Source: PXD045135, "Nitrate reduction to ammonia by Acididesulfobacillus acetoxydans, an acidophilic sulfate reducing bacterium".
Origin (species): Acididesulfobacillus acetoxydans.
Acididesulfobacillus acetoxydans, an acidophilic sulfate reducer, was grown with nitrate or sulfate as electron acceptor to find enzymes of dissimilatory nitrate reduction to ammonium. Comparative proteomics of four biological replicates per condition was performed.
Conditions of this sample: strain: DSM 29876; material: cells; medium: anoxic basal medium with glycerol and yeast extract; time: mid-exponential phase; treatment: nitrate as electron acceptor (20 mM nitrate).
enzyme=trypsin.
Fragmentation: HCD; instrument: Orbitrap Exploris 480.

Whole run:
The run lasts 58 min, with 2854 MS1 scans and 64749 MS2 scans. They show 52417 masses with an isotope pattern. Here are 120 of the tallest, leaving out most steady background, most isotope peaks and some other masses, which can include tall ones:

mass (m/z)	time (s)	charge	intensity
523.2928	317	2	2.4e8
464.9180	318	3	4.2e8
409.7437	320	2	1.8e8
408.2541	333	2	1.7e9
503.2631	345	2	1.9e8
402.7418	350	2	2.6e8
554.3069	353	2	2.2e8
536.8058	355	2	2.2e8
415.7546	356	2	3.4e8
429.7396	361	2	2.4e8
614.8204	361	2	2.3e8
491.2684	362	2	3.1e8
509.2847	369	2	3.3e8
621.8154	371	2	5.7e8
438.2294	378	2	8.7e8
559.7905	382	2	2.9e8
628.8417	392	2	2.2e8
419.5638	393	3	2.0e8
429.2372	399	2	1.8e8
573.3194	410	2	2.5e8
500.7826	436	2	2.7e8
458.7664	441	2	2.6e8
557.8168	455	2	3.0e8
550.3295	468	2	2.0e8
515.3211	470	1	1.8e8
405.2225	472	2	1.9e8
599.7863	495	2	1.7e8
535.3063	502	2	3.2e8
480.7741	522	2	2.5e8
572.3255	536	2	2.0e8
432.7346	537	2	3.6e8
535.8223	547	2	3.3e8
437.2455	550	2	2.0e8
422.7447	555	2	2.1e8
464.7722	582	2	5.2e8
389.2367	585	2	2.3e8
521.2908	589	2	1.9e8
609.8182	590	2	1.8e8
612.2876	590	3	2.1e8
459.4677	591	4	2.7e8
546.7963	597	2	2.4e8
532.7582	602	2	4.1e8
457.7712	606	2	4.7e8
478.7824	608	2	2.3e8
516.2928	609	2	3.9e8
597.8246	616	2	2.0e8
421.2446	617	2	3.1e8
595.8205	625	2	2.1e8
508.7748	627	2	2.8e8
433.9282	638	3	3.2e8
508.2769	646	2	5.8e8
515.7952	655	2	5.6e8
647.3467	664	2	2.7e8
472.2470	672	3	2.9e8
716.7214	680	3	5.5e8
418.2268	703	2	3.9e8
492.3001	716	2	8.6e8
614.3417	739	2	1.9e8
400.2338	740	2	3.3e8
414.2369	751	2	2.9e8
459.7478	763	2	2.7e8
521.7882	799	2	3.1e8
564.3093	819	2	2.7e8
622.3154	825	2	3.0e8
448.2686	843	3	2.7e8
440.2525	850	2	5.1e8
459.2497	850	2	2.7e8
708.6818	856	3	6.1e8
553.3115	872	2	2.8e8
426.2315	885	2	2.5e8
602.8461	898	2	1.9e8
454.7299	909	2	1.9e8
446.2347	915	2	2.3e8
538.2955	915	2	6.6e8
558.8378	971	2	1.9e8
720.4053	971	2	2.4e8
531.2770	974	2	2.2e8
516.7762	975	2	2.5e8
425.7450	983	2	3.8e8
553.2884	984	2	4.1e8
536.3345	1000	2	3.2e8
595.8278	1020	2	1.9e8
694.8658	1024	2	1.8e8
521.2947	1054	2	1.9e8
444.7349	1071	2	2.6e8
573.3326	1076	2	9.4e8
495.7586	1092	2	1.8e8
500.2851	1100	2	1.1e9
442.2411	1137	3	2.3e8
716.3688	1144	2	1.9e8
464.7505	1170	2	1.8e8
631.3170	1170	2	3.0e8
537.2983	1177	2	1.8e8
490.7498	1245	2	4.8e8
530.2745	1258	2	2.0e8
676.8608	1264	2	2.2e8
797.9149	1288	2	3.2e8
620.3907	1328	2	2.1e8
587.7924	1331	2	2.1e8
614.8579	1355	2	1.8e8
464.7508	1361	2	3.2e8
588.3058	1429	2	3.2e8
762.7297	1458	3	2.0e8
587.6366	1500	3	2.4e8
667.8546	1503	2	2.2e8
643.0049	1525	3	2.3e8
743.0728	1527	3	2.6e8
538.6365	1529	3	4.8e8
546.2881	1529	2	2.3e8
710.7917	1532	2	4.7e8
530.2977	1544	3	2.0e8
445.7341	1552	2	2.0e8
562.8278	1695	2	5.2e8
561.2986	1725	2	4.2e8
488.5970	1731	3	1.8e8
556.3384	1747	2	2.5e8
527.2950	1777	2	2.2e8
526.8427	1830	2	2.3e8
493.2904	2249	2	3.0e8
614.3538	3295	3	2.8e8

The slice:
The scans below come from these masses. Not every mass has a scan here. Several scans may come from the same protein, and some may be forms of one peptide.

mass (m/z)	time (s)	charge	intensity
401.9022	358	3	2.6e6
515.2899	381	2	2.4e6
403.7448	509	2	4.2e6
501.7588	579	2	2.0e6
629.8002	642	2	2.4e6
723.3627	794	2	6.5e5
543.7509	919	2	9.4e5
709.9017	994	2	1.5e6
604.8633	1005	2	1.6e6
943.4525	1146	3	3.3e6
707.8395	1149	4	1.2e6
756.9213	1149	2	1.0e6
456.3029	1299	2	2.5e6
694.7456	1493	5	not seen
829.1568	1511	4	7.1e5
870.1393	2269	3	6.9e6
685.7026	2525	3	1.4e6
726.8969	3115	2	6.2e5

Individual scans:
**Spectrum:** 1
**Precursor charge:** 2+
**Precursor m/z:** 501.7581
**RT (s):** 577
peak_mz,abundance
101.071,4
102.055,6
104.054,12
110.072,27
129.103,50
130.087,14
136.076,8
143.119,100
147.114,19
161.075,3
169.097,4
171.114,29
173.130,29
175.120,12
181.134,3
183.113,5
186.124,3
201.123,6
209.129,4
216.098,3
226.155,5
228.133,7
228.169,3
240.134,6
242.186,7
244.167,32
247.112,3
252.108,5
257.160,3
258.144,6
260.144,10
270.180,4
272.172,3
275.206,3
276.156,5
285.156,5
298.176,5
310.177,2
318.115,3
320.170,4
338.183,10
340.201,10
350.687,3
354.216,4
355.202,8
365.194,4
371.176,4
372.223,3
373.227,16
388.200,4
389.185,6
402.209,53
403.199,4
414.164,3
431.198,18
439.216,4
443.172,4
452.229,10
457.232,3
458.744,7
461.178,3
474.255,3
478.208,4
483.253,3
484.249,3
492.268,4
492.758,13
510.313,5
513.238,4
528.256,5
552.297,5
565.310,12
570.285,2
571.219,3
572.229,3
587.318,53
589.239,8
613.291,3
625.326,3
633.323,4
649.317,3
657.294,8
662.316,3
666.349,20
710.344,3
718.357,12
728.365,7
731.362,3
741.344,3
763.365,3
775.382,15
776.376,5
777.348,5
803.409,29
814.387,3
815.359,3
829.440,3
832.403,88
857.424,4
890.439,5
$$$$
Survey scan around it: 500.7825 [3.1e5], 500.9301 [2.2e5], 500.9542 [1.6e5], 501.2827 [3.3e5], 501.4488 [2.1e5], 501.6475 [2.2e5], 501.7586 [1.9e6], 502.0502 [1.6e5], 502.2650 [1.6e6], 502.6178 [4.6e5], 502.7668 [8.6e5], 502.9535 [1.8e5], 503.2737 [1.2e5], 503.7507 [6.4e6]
Top hit: no peptide assigned

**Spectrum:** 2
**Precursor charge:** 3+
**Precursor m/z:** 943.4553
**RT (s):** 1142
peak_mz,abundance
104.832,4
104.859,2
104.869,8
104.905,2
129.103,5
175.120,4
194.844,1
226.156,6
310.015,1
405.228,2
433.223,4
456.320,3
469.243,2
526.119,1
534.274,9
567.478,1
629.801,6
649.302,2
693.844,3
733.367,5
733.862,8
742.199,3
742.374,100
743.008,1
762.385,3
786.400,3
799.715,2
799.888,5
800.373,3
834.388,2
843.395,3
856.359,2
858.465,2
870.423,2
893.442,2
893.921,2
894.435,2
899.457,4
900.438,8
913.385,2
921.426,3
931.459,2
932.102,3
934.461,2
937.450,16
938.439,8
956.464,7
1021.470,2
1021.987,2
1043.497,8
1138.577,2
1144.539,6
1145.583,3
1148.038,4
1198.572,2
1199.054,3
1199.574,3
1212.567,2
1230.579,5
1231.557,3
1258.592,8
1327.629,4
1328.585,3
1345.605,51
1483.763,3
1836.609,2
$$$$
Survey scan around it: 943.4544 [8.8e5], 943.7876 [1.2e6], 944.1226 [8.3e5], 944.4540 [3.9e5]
Top hit: EFRPLSQEQDDPKNTSGHLDEMVR
Assignment confidence: 99%
Protein: CRISPR-associated protein Cas10/Cmr2, subtype III-B (DEACI_0433, A0A8S0XCT3)
Explained peaks:
175.120 → y(1)
226.156 → PK internal
405.228 → y(3)
433.223 → b(3)
534.274 → y(4)
629.801 → y(11)^2
649.302 → y(5)
693.844 → y(12)^2
733.367 → y(13)-H2O^2
733.862 → y(13)-NH3^2
742.374 → y(13)^2
762.385 → y(6)
799.888 → y(14)^2
834.388 → b(14)-NH3^2
858.465 → b(7)
893.442 → b(15)^2
899.457 → y(7)
900.438 → y(23)^3
921.426 → y(16)^2
937.450 → prec-H2O^3
956.464 → y(8)
1043.497 → y(9)
1144.539 → y(10)
1148.038 → b(20)^2
1198.572 → y(21)^2
1212.567 → b(21)^2
1230.579 → b(10)
1258.592 → y(11)
1327.629 → b(23)^2
1328.585 → b(11)-NH3
1345.605 → b(11)
1483.763 → y(13)

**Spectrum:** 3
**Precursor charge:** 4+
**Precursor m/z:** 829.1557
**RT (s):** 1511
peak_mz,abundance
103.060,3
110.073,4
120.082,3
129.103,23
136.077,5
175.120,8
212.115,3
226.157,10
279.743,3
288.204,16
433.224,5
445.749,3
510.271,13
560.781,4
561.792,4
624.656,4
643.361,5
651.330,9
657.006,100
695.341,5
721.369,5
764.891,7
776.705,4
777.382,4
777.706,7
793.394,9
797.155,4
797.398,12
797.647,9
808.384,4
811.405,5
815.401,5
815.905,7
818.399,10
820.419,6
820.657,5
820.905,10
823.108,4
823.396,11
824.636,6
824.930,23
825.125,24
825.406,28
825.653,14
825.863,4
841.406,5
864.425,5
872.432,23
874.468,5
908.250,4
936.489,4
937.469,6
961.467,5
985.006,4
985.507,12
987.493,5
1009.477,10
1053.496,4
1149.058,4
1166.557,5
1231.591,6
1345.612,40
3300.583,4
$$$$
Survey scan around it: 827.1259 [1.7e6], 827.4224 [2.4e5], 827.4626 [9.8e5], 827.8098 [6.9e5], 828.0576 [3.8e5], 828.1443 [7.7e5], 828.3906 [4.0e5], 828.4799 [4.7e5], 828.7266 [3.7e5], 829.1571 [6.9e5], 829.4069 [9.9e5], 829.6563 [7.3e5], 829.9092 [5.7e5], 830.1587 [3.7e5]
Compared with scan 2, the neutral mass is about 485.25 Da heavier. The peaks in common include that scan's b(3), b(11) and y(1). Shifted by that mass, divided by the ion's charge: scan 2's y(11)^2 to 872.432 (y(15)^2 here), y(12)^2 to 936.489 (y(16)^2 here), y(13)^2 to 985.006 (y(17)^2 here).
Top hit: EFRPLSQEQDDPKNTSGHLDEMVRSELR
Assignment confidence: 99%
Protein: CRISPR-associated protein Cas10/Cmr2, subtype III-B (DEACI_0433, A0A8S0XCT3)
Explained peaks:
110.073 → Imm-H
120.082 → Imm-F
175.120 → y(1)
226.157 → PK internal
288.204 → y(2)
433.224 → b(3)
445.749 → y(7)^2
510.271 → y(8)^2
624.656 → y(16)^3
643.361 → b(5)
657.006 → y(17)^3
695.341 → y(18)^3
721.369 → y(12)^2
764.891 → y(13)^2
815.401 → y(14)^2
815.905 → y(14)^2 isotope
872.432 → y(15)^2
936.489 → y(16)^2
985.006 → y(17)^2
987.493 → b(8)
1009.477 → b(26)^3
1345.612 → b(11)

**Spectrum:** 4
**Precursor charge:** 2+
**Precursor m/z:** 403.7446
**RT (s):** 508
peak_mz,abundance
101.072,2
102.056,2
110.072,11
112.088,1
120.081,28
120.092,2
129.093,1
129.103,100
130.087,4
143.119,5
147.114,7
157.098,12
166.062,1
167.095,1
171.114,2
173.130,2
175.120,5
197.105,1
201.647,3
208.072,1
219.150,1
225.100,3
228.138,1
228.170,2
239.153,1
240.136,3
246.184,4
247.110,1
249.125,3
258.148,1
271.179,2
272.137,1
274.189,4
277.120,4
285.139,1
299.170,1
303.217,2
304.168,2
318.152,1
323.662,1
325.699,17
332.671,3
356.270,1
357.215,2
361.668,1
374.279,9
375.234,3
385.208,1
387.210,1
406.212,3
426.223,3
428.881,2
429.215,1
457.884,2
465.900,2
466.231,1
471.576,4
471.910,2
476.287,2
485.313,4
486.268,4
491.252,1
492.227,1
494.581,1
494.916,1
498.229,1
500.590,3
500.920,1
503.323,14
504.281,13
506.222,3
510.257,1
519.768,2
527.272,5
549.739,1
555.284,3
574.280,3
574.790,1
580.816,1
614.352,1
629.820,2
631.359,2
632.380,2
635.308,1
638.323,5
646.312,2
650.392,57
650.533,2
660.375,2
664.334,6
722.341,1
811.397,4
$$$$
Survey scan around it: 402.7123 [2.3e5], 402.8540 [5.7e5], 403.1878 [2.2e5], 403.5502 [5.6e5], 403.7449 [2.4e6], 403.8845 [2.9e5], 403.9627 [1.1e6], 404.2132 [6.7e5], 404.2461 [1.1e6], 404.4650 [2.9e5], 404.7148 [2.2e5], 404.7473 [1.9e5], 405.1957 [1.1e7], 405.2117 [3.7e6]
Top hit: GVFEKVK
Assignment confidence: 99%
Protein: Acyl carrier protein (acpP, A0A8S0XCP7)
Explained peaks:
102.056 → Imm-E
120.081 → Imm-F
129.103 → a(2)
130.087 → y(1)-NH3
147.114 → y(1)
157.098 → b(2)
228.170 → y(2)-H2O
240.136 → EK-H2O internal
246.184 → y(2)
249.125 → FE-CO internal
258.148 → EK internal
277.120 → FE internal
304.168 → b(3)
325.699 → y(5)^2
356.270 → y(3)-H2O
357.215 → EKV internal
374.279 → y(3)
375.234 → y(6)^2
485.313 → y(4)-H2O
503.323 → y(4)
504.281 → VFEK internal
632.380 → y(5)-H2O
650.392 → y(5)
660.375 → b(6)

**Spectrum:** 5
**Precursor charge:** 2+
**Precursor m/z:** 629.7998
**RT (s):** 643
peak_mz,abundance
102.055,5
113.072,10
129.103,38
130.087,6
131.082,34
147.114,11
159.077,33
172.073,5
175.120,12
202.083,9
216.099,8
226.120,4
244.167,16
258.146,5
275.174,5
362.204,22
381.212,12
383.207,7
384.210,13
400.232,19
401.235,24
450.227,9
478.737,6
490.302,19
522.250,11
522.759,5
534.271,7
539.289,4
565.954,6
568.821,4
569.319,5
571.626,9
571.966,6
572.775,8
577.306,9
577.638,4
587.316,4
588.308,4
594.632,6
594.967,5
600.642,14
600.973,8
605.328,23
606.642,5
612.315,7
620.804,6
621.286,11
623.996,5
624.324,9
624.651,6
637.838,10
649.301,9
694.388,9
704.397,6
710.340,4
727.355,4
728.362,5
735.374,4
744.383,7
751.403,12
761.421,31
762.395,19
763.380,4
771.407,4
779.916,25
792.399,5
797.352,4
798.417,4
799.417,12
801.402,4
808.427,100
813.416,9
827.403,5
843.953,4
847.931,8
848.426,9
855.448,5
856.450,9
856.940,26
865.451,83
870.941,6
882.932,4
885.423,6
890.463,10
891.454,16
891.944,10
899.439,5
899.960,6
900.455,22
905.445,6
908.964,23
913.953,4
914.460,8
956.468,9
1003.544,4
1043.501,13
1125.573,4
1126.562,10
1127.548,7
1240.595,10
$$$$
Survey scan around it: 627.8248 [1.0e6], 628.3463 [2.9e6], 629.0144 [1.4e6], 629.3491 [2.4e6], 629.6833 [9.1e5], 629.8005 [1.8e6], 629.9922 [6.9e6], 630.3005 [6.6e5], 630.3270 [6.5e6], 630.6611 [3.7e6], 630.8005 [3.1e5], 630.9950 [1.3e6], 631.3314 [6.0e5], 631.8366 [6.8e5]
Relative to scan 2, this peptide measures about 1569.76 Da lighter. Recurring here: scan 2's y(1), y(4), y(5), y(7), y(8) and y(9).
Top hit: NTSGHLDEMVR
Assignment confidence: 90%
Protein: CRISPR-associated protein Cas10/Cmr2, subtype III-B (DEACI_0433, A0A8S0XCT3)
Explained peaks:
102.055 → Imm-E
175.120 → y(1)
216.099 → b(2)
450.227 → y(7)^2
478.737 → y(8)^2
522.250 → y(9)^2
534.271 → y(4)
572.775 → y(10)^2
621.286 → prec-NH3^2
649.301 → y(5)
899.439 → y(7)
956.468 → y(8)
1043.501 → y(9)

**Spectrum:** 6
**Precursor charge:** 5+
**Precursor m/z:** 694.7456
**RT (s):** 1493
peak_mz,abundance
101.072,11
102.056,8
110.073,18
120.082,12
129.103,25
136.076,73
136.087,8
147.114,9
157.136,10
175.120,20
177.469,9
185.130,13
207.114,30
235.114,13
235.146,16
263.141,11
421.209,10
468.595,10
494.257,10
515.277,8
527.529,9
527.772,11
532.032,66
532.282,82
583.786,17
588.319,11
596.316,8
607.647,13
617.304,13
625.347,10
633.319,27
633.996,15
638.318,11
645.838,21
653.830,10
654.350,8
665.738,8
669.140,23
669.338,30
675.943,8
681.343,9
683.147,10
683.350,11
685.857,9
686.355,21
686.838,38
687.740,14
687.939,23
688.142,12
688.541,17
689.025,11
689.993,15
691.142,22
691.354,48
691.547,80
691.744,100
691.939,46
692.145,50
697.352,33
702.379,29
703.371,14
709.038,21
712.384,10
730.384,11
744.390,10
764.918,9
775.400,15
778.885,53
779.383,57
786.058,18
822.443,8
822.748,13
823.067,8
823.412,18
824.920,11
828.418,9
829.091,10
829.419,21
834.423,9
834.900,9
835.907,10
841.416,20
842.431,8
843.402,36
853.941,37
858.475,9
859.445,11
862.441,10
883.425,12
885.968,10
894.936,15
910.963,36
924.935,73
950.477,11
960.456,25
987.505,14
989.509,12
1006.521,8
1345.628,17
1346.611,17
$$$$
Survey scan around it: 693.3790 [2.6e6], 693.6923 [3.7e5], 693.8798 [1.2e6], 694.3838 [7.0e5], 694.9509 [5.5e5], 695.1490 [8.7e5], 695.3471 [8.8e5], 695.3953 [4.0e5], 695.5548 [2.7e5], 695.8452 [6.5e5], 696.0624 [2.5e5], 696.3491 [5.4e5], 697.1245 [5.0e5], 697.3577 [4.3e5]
Against scan 3, this peptide measures about 156.10 Da heavier. Shared peaks include scan 3's b(8), b(11) and y(1). Moved by the same mass, divided by the ion's charge: that scan's y(8)^2 to 588.319 (y(9)^2 here), y(15)^2 to 950.477 (y(16)^2 here), y(17)^3 to 709.038 (y(18)^3 here).
Top hit: EFRPLSQEQDDPKNTSGHLDEMVRSELRR
Assignment confidence: 90%
Protein: CRISPR-associated protein Cas10/Cmr2, subtype III-B (DEACI_0433, A0A8S0XCT3)
Explained peaks:
101.072 → Imm-Q
102.056 → a(1)
110.073 → Imm-H
120.082 → Imm-F
175.120 → y(1)
421.209 → b(7)-NH3^2
468.595 → y(11)^3
494.257 → b(8)^2
515.277 → y(8)-NH3^2
588.319 → y(9)^2
625.347 → b(5)-H2O
633.996 → y(16)^3
645.838 → y(10)^2
691.142 → prec-H2O^5
691.354 → prec-NH3^5
702.379 → y(11)^2
709.038 → y(18)^3
712.384 → b(6)-H2O
730.384 → b(6)
828.418 → y(21)^3
834.423 → y(14)-NH3^2
841.416 → b(7)-NH3
950.477 → y(16)^2
987.505 → b(8)
1345.628 → b(11)

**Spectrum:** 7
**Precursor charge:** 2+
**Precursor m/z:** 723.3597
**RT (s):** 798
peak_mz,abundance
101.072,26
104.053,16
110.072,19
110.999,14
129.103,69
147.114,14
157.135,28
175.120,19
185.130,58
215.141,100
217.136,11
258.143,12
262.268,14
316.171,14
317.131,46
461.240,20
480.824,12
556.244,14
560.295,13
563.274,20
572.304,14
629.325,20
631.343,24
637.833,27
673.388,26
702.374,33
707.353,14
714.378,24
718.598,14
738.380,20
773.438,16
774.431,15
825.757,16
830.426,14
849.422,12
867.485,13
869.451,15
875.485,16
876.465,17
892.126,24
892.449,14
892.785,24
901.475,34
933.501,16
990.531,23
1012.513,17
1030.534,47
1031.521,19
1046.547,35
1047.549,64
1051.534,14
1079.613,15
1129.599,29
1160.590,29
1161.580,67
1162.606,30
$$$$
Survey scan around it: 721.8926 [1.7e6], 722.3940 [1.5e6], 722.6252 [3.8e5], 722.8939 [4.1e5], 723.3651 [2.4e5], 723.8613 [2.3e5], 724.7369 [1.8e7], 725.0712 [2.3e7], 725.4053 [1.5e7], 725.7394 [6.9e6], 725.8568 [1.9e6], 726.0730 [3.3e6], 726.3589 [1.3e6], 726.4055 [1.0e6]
Top hit: MGQVEAQAAVNAEK
Assignment confidence: 99%
Protein: ATP-dependent protease ATPase subunit HslU (hslU, A0A8S0XZS8)
Explained peaks:
101.072 → Imm-Q
104.053 → Imm-M
129.103 → y(1)-H2O
147.114 → y(1)
258.143 → y(2)-H2O
317.131 → b(3)
461.240 → y(4)
560.295 → y(5)
629.325 → y(12)^2
631.343 → y(6)
702.374 → y(7)
830.426 → y(8)
901.475 → y(9)
1012.513 → y(10)-H2O
1030.534 → y(10)
1129.599 → y(11)

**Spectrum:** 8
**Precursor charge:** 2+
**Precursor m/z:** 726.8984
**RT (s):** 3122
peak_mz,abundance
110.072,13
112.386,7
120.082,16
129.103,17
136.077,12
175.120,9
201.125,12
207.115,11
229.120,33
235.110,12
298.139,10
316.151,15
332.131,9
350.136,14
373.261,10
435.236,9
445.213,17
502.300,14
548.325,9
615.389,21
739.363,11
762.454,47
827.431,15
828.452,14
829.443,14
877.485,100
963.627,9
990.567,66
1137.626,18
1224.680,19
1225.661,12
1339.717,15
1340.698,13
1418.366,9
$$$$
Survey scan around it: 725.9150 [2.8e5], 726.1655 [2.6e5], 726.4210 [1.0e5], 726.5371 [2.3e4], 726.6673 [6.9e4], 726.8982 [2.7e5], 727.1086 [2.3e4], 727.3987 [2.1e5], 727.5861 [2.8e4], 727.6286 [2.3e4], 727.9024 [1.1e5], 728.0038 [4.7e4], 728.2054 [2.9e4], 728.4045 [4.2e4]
Top hit: LDSFLDFLEVVR
Assignment confidence: 99%
Protein: CRISPR-associated protein Cas10/Cmr2, subtype III-B (DEACI_0433, A0A8S0XCT3)
Explained peaks:
120.082 → Imm-F
175.120 → y(1)
201.125 → a(2)
207.115 → SF-CO internal
229.120 → b(2)
235.110 → SF internal
298.139 → b(3)-H2O
316.151 → b(3)
350.136 → DSF internal
373.261 → y(3)
445.213 → b(4)-H2O
502.300 → y(4)
615.389 → y(5)
762.454 → y(6)
877.485 → y(7)
990.567 → y(8)
1137.626 → y(9)
1224.680 → y(10)
1339.717 → y(11)

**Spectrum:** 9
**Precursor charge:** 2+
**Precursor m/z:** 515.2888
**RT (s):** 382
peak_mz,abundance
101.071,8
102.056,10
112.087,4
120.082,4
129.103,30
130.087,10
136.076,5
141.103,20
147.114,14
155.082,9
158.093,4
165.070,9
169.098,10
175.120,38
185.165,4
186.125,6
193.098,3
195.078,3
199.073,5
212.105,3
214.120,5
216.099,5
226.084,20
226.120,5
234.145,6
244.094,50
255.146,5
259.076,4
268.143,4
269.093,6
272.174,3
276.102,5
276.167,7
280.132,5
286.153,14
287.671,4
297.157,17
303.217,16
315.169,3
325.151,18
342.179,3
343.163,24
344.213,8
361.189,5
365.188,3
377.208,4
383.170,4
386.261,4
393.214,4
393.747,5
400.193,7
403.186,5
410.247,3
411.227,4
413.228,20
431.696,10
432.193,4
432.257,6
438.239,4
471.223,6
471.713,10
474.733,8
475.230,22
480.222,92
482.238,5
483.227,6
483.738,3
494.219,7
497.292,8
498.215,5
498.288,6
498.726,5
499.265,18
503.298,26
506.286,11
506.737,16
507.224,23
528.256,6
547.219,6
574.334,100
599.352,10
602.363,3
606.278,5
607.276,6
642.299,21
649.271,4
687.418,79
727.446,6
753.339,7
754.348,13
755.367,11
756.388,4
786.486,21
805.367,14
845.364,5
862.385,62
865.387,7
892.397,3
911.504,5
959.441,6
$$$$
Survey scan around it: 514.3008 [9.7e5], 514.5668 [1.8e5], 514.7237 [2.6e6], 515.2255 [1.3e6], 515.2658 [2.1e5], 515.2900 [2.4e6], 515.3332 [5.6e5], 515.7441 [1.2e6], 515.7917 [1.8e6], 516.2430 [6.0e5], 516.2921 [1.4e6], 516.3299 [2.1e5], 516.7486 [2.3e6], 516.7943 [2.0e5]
Top hit: ENVIAAEKR
Assignment confidence: 99%
Protein: HTH ArsR-type DNA-binding domain protein (DEACI_2871, A0A8S0W425)
Explained peaks:
102.056 → a(1)
112.087 → Imm-R-NH3
158.093 → y(1)-NH3
175.120 → y(1)
216.099 → a(2)
226.084 → b(2)-H2O
244.094 → b(2)
287.671 → y(5)^2
303.217 → y(2)
315.169 → a(3)
325.151 → b(3)-H2O
343.163 → b(3)
344.213 → y(6)^2
393.747 → y(7)^2
432.257 → y(3)
438.239 → b(4)-H2O
503.298 → y(4)
506.286 → prec-H2O^2
574.334 → y(5)
687.418 → y(6)
786.486 → y(7)

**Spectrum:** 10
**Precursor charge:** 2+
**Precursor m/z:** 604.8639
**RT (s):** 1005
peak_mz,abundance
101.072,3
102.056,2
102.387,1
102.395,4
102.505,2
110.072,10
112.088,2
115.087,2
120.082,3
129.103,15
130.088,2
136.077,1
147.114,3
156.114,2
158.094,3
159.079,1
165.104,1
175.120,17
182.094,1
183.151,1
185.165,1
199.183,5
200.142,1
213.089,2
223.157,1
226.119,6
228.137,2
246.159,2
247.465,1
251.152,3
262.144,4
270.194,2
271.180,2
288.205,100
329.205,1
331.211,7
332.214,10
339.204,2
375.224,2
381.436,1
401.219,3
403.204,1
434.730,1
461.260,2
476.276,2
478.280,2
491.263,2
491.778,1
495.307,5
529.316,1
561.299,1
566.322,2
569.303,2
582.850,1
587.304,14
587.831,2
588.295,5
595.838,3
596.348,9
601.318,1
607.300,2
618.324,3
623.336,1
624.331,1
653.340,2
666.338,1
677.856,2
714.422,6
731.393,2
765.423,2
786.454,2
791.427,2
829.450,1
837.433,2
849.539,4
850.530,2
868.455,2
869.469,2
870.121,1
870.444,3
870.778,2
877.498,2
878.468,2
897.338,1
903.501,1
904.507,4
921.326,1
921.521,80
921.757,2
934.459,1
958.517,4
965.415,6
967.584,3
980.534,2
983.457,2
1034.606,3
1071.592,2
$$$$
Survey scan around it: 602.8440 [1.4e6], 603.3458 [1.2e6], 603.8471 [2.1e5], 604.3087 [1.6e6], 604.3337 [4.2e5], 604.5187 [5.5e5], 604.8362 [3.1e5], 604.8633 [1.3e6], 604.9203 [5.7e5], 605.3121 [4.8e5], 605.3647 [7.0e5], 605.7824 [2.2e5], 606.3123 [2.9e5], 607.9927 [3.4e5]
Top hit: PQIRPITDLR
Assignment confidence: 98%
Protein: Antitoxin (DEACI_0484, A0A8S0WVT3)
Explained peaks:
101.072 → Imm-Q
112.088 → Imm-R-NH3
158.094 → y(1)-NH3
175.120 → y(1)
226.119 → b(2)
270.194 → y(2)-H2O
271.180 → y(2)-NH3
288.205 → y(2)
339.204 → b(3)
461.260 → b(8)^2
478.280 → b(4)-NH3
495.307 → b(4)
596.348 → prec-NH3^2
714.422 → y(6)
921.521 → b(8)
1034.606 → b(9)

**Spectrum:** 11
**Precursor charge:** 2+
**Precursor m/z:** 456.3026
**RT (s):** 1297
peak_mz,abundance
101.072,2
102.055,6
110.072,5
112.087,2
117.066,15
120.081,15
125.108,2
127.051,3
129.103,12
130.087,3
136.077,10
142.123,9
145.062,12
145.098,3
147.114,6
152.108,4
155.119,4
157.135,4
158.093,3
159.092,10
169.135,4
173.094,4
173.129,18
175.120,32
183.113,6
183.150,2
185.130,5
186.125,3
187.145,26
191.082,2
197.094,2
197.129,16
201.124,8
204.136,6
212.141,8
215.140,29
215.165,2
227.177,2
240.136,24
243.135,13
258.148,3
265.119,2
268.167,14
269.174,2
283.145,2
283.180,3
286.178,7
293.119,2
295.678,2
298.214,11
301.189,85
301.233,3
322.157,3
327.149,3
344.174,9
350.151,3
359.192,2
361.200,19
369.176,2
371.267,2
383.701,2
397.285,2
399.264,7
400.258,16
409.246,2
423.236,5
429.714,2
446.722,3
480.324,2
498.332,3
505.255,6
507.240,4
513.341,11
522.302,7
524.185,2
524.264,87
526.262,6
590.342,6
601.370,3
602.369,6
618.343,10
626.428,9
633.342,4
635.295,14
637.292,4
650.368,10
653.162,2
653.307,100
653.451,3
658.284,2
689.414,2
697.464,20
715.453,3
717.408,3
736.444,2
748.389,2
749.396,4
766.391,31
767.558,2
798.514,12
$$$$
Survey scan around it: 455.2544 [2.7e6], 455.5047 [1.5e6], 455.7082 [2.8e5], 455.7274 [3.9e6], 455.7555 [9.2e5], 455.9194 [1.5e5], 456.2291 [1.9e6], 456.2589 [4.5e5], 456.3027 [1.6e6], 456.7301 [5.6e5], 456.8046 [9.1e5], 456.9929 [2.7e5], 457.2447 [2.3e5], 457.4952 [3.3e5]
Top hit: LTALLVPGK
Assignment confidence: 99%
Protein: ATP-dependent protease ATPase subunit HslU (hslU, A0A8S0XZS8)
Explained peaks:
129.103 → y(1)-H2O
130.087 → y(1)-NH3
147.114 → y(1)
186.125 → y(2)-H2O
187.145 → a(2)
197.129 → b(2)-H2O
204.136 → y(2)
215.140 → b(2)
268.167 → b(3)-H2O
283.180 → y(3)-H2O
286.178 → b(3)
298.214 → ALL internal
301.189 → y(3)
371.267 → a(4)
397.285 → ALLV internal
399.264 → b(4)
400.258 → y(4)
513.341 → y(5)
626.428 → y(6)
697.464 → y(7)
798.514 → y(8)
Probable second peptide in the scan: GSLEYWR/2 at m/z 455.73, with b(2) 145.062, y(1) 175.120, b(3) 258.148, y(2) 361.200, y(3) 524.264, y(4) 653.307, y(5) 766.391

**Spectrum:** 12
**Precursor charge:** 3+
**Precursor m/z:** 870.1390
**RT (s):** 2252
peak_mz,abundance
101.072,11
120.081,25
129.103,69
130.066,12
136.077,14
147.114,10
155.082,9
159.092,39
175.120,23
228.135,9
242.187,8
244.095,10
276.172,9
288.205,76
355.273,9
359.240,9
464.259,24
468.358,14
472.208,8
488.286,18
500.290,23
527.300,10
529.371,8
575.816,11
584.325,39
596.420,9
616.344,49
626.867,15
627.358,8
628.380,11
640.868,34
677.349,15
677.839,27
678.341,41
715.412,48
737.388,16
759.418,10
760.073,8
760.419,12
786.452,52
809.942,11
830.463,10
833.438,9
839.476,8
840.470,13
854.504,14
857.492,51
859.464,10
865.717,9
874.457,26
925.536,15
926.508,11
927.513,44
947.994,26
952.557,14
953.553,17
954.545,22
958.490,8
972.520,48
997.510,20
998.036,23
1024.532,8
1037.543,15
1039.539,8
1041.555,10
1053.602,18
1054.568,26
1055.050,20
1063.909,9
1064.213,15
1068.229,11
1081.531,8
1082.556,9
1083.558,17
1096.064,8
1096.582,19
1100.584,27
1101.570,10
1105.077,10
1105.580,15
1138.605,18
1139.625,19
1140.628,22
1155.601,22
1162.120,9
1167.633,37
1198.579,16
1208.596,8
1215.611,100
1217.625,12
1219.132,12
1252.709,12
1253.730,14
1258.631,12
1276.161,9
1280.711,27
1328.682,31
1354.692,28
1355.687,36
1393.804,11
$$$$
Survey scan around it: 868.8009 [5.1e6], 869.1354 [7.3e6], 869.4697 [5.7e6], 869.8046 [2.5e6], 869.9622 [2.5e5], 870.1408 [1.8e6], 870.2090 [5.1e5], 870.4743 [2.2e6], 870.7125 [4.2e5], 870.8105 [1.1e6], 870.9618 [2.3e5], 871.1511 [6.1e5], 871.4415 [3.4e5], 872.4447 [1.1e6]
Top hit: KILIQEEAQNLIDQDAAVQEAIR
Assignment confidence: 99%
Protein: ATP-dependent protease ATPase subunit HslU (hslU, A0A8S0XZS8)
Explained peaks:
101.072 → Imm-Q
175.120 → y(1)
228.135 → NL internal
242.187 → b(2)
244.095 → DQ internal
288.205 → y(2)
355.273 → b(3)
359.240 → y(3)
468.358 → b(4)
472.208 → IDQD internal
488.286 → y(4)
527.300 → b(9)^2
575.816 → b(10)-NH3^2
584.325 → b(10)^2
596.420 → b(5)
616.344 → y(5)
640.868 → b(11)^2
715.412 → y(6)
786.452 → y(7)
809.942 → b(14)-H2O^2
833.438 → y(15)-H2O^2
839.476 → y(8)-H2O
840.470 → y(8)-NH3
854.504 → b(7)
857.492 → y(8)
925.536 → b(8)
972.520 → y(9)
1053.602 → b(9)
1082.556 → y(10)-H2O
1083.558 → y(10)-NH3
1100.584 → y(10)
1167.633 → b(10)
1198.579 → y(11)-NH3
1215.611 → y(11)
1280.711 → b(11)
1328.682 → y(12)
1393.804 → b(12)
Probable second peptide in the scan: FKDKELDFSRIPAAEFVNTINNPAMKPDIR/4 at m/z 869.96, with b(2) 276.172, y(4) 500.290, y(5) 628.380, y(6) 759.418, y(7) 830.463, y(8) 927.513, y(9) 1041.555, y(10) 1155.601

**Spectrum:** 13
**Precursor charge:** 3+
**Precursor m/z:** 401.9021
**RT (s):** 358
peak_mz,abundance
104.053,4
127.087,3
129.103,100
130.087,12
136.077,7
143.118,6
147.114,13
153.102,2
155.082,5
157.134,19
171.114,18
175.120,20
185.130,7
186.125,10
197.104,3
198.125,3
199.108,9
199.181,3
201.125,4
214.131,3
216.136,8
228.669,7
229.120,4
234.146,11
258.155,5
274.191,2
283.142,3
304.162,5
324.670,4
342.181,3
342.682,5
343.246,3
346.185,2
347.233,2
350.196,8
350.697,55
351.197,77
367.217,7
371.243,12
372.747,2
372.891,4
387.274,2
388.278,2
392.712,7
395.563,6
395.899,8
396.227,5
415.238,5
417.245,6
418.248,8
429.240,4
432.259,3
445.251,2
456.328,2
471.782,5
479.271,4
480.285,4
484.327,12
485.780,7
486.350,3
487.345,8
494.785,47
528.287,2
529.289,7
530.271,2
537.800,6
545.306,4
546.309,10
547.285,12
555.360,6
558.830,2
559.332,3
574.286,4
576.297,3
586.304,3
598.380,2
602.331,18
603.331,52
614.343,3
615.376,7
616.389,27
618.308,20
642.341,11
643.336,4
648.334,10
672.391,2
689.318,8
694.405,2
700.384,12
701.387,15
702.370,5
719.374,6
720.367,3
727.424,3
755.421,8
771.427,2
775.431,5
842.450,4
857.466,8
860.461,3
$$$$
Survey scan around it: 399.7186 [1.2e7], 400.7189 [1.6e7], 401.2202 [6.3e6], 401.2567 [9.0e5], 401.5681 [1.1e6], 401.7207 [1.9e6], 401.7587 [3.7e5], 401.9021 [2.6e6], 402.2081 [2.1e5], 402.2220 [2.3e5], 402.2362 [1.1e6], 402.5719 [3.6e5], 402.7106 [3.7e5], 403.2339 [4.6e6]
Top hit: SKGRPPAYLSK
Assignment confidence: 99%
Protein: CRISPR-associated protein Cas10/Cmr2, subtype III-B (DEACI_0433, A0A8S0XCT3)
Explained peaks:
129.103 → y(1)-H2O
130.087 → y(1)-NH3
136.077 → Imm-Y
147.114 → y(1)
198.125 → b(2)-H2O
199.108 → b(2)-NH3
216.136 → b(2)
234.146 → y(2)
347.233 → y(3)
372.891 → y(10)^3
395.899 → prec-H2O^3
396.227 → prec-NH3^3
429.240 → b(8)^2
485.780 → b(9)^2
494.785 → y(9)^2
529.289 → b(10)^2
558.830 → y(10)^2
559.332 → y(10)^2 isotope
694.405 → b(7)
775.431 → y(7)
857.466 → b(8)

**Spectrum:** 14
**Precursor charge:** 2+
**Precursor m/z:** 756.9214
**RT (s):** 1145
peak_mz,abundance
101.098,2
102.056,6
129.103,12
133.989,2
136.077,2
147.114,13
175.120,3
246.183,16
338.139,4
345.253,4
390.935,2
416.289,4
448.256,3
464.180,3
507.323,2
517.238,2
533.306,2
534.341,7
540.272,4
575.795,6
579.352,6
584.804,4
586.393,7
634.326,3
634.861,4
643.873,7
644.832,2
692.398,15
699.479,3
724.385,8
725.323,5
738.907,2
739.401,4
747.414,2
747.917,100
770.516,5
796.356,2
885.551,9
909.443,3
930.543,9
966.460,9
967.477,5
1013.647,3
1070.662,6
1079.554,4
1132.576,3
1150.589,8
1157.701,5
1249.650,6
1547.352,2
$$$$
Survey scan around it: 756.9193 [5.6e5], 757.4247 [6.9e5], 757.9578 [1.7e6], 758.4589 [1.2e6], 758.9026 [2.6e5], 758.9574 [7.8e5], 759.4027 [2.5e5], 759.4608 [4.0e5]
Top hit: EPESGKDALGLAVVK
Assignment confidence: 99%
Protein: CRISPR-associated protein Cas10/Cmr2, subtype III-B (DEACI_0433, A0A8S0XCT3)
Explained peaks:
102.056 → a(1)
129.103 → y(1)-H2O
147.114 → y(1)
246.183 → y(2)
338.139 → b(3)-H2O
345.253 → y(3)
416.289 → y(4)
507.323 → y(10)^2
540.272 → b(11)-H2O^2
575.795 → b(12)-H2O^2
579.352 → y(12)^2
584.804 → b(12)^2
586.393 → y(6)
634.326 → b(13)^2
634.861 → y(13)-H2O^2
643.873 → y(13)^2
692.398 → y(14)^2
699.479 → y(7)
725.323 → b(7)-H2O
747.917 → prec-H2O^2
770.516 → y(8)
796.356 → b(8)-H2O
885.551 → y(9)
909.443 → b(9)-H2O
966.460 → b(10)-H2O
1013.647 → y(10)
1070.662 → y(11)
1079.554 → b(11)-H2O
1150.589 → b(12)-H2O
1157.701 → y(12)
1249.650 → b(13)-H2O

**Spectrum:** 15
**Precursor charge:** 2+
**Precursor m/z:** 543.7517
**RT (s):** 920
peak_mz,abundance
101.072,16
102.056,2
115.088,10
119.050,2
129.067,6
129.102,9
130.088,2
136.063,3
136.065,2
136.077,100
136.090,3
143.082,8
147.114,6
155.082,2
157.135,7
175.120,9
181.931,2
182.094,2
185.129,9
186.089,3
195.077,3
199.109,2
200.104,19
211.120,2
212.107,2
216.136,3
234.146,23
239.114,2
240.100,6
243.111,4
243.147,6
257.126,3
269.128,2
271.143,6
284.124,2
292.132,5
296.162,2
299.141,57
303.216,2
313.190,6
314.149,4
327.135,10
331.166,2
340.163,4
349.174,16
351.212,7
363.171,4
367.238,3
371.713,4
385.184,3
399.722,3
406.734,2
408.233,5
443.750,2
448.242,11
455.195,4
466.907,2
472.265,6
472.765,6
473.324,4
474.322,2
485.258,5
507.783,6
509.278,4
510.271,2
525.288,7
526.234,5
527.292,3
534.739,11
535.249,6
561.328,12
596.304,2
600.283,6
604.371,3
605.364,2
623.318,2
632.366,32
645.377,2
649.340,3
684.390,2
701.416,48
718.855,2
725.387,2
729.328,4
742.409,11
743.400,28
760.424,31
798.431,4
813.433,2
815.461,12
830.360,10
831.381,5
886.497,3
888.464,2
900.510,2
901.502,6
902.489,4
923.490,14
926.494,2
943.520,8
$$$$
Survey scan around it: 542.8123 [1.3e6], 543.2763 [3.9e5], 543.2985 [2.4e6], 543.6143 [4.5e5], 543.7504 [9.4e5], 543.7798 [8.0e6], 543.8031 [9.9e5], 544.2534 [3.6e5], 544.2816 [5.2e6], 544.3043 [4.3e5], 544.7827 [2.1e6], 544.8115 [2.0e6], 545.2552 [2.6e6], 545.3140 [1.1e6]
Top hit: QQTEDYFR
Assignment confidence: 99%
Protein: CRISPR-associated protein Cas10/Cmr2, subtype III-B (DEACI_0433, A0A8S0XCT3)
Explained peaks:
101.072 → a(1)
102.056 → Imm-E
136.077 → Imm-Y
175.120 → y(1)
239.114 → b(2)-H2O
240.100 → b(2)-NH3
257.126 → b(2)
292.132 → y(4)-NH3^2
340.163 → b(3)-H2O
485.258 → y(3)
534.739 → prec-H2O^2
600.283 → y(4)
729.328 → y(5)
830.360 → y(6)
Probable second peptide in the scan: YYQALVDSK/2 at m/z 543.78, with y(1) 147.114, y(2) 234.146, b(2) 327.135, y(3) 349.174, y(4) 448.242, b(3) 455.195, b(4) 526.234, y(5) 561.328, y(6) 632.366, y(7) 760.424, y(8) 923.490

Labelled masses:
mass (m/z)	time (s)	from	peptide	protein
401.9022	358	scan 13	SKGRPPAYLSK	CRISPR-associated protein Cas10/Cmr2, subtype III-B (A0A8S0XCT3)
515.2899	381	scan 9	ENVIAAEKR	HTH ArsR-type DNA-binding domain protein (A0A8S0W425)
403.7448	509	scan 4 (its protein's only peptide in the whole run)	GVFEKVK	acpP (rests on one peptide)
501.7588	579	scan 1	no label	-
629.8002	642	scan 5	NTSGHLDEMVR	CRISPR-associated protein Cas10/Cmr2, subtype III-B (A0A8S0XCT3)
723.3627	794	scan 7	MGQVEAQAAVNAEK	hslU
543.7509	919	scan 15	QQTEDYFR	CRISPR-associated protein Cas10/Cmr2, subtype III-B (A0A8S0XCT3)
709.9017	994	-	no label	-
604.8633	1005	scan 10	PQIRPITDLR	Antitoxin (A0A8S0WVT3)
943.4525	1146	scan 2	EFRPLSQEQDDPKNTSGHLDEMVR	CRISPR-associated protein Cas10/Cmr2, subtype III-B (A0A8S0XCT3)
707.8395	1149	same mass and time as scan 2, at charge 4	EFRPLSQEQDDPKNTSGHLDEMVR	CRISPR-associated protein Cas10/Cmr2, subtype III-B (A0A8S0XCT3)
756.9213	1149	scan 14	EPESGKDALGLAVVK	CRISPR-associated protein Cas10/Cmr2, subtype III-B (A0A8S0XCT3)
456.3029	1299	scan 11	LTALLVPGK	hslU
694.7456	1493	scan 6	EFRPLSQEQDDPKNTSGHLDEMVRSELRR	CRISPR-associated protein Cas10/Cmr2, subtype III-B (A0A8S0XCT3)
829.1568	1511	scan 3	EFRPLSQEQDDPKNTSGHLDEMVRSELR	CRISPR-associated protein Cas10/Cmr2, subtype III-B (A0A8S0XCT3)
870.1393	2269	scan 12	KILIQEEAQNLIDQDAAVQEAIR	hslU
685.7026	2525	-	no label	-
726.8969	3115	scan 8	LDSFLDFLEVVR	CRISPR-associated protein Cas10/Cmr2, subtype III-B (A0A8S0XCT3)

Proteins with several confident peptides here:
- Scans 2, 3, 5, 6, 8, 13, 14 and 15: 8 peptides of CRISPR-associated protein Cas10/Cmr2, subtype III-B (DEACI_0433, A0A8S0XCT3). These scans cover residues 114-121, 177-187, 443-457, 503-531 and 565-576 of its 592 residues.
- Scans 7, 11 and 12: 3 peptides of ATP-dependent protease ATPase subunit HslU (hslU, A0A8S0XZS8). These scans cover residues 116-129, 131-139 and 239-261 of its 459 residues.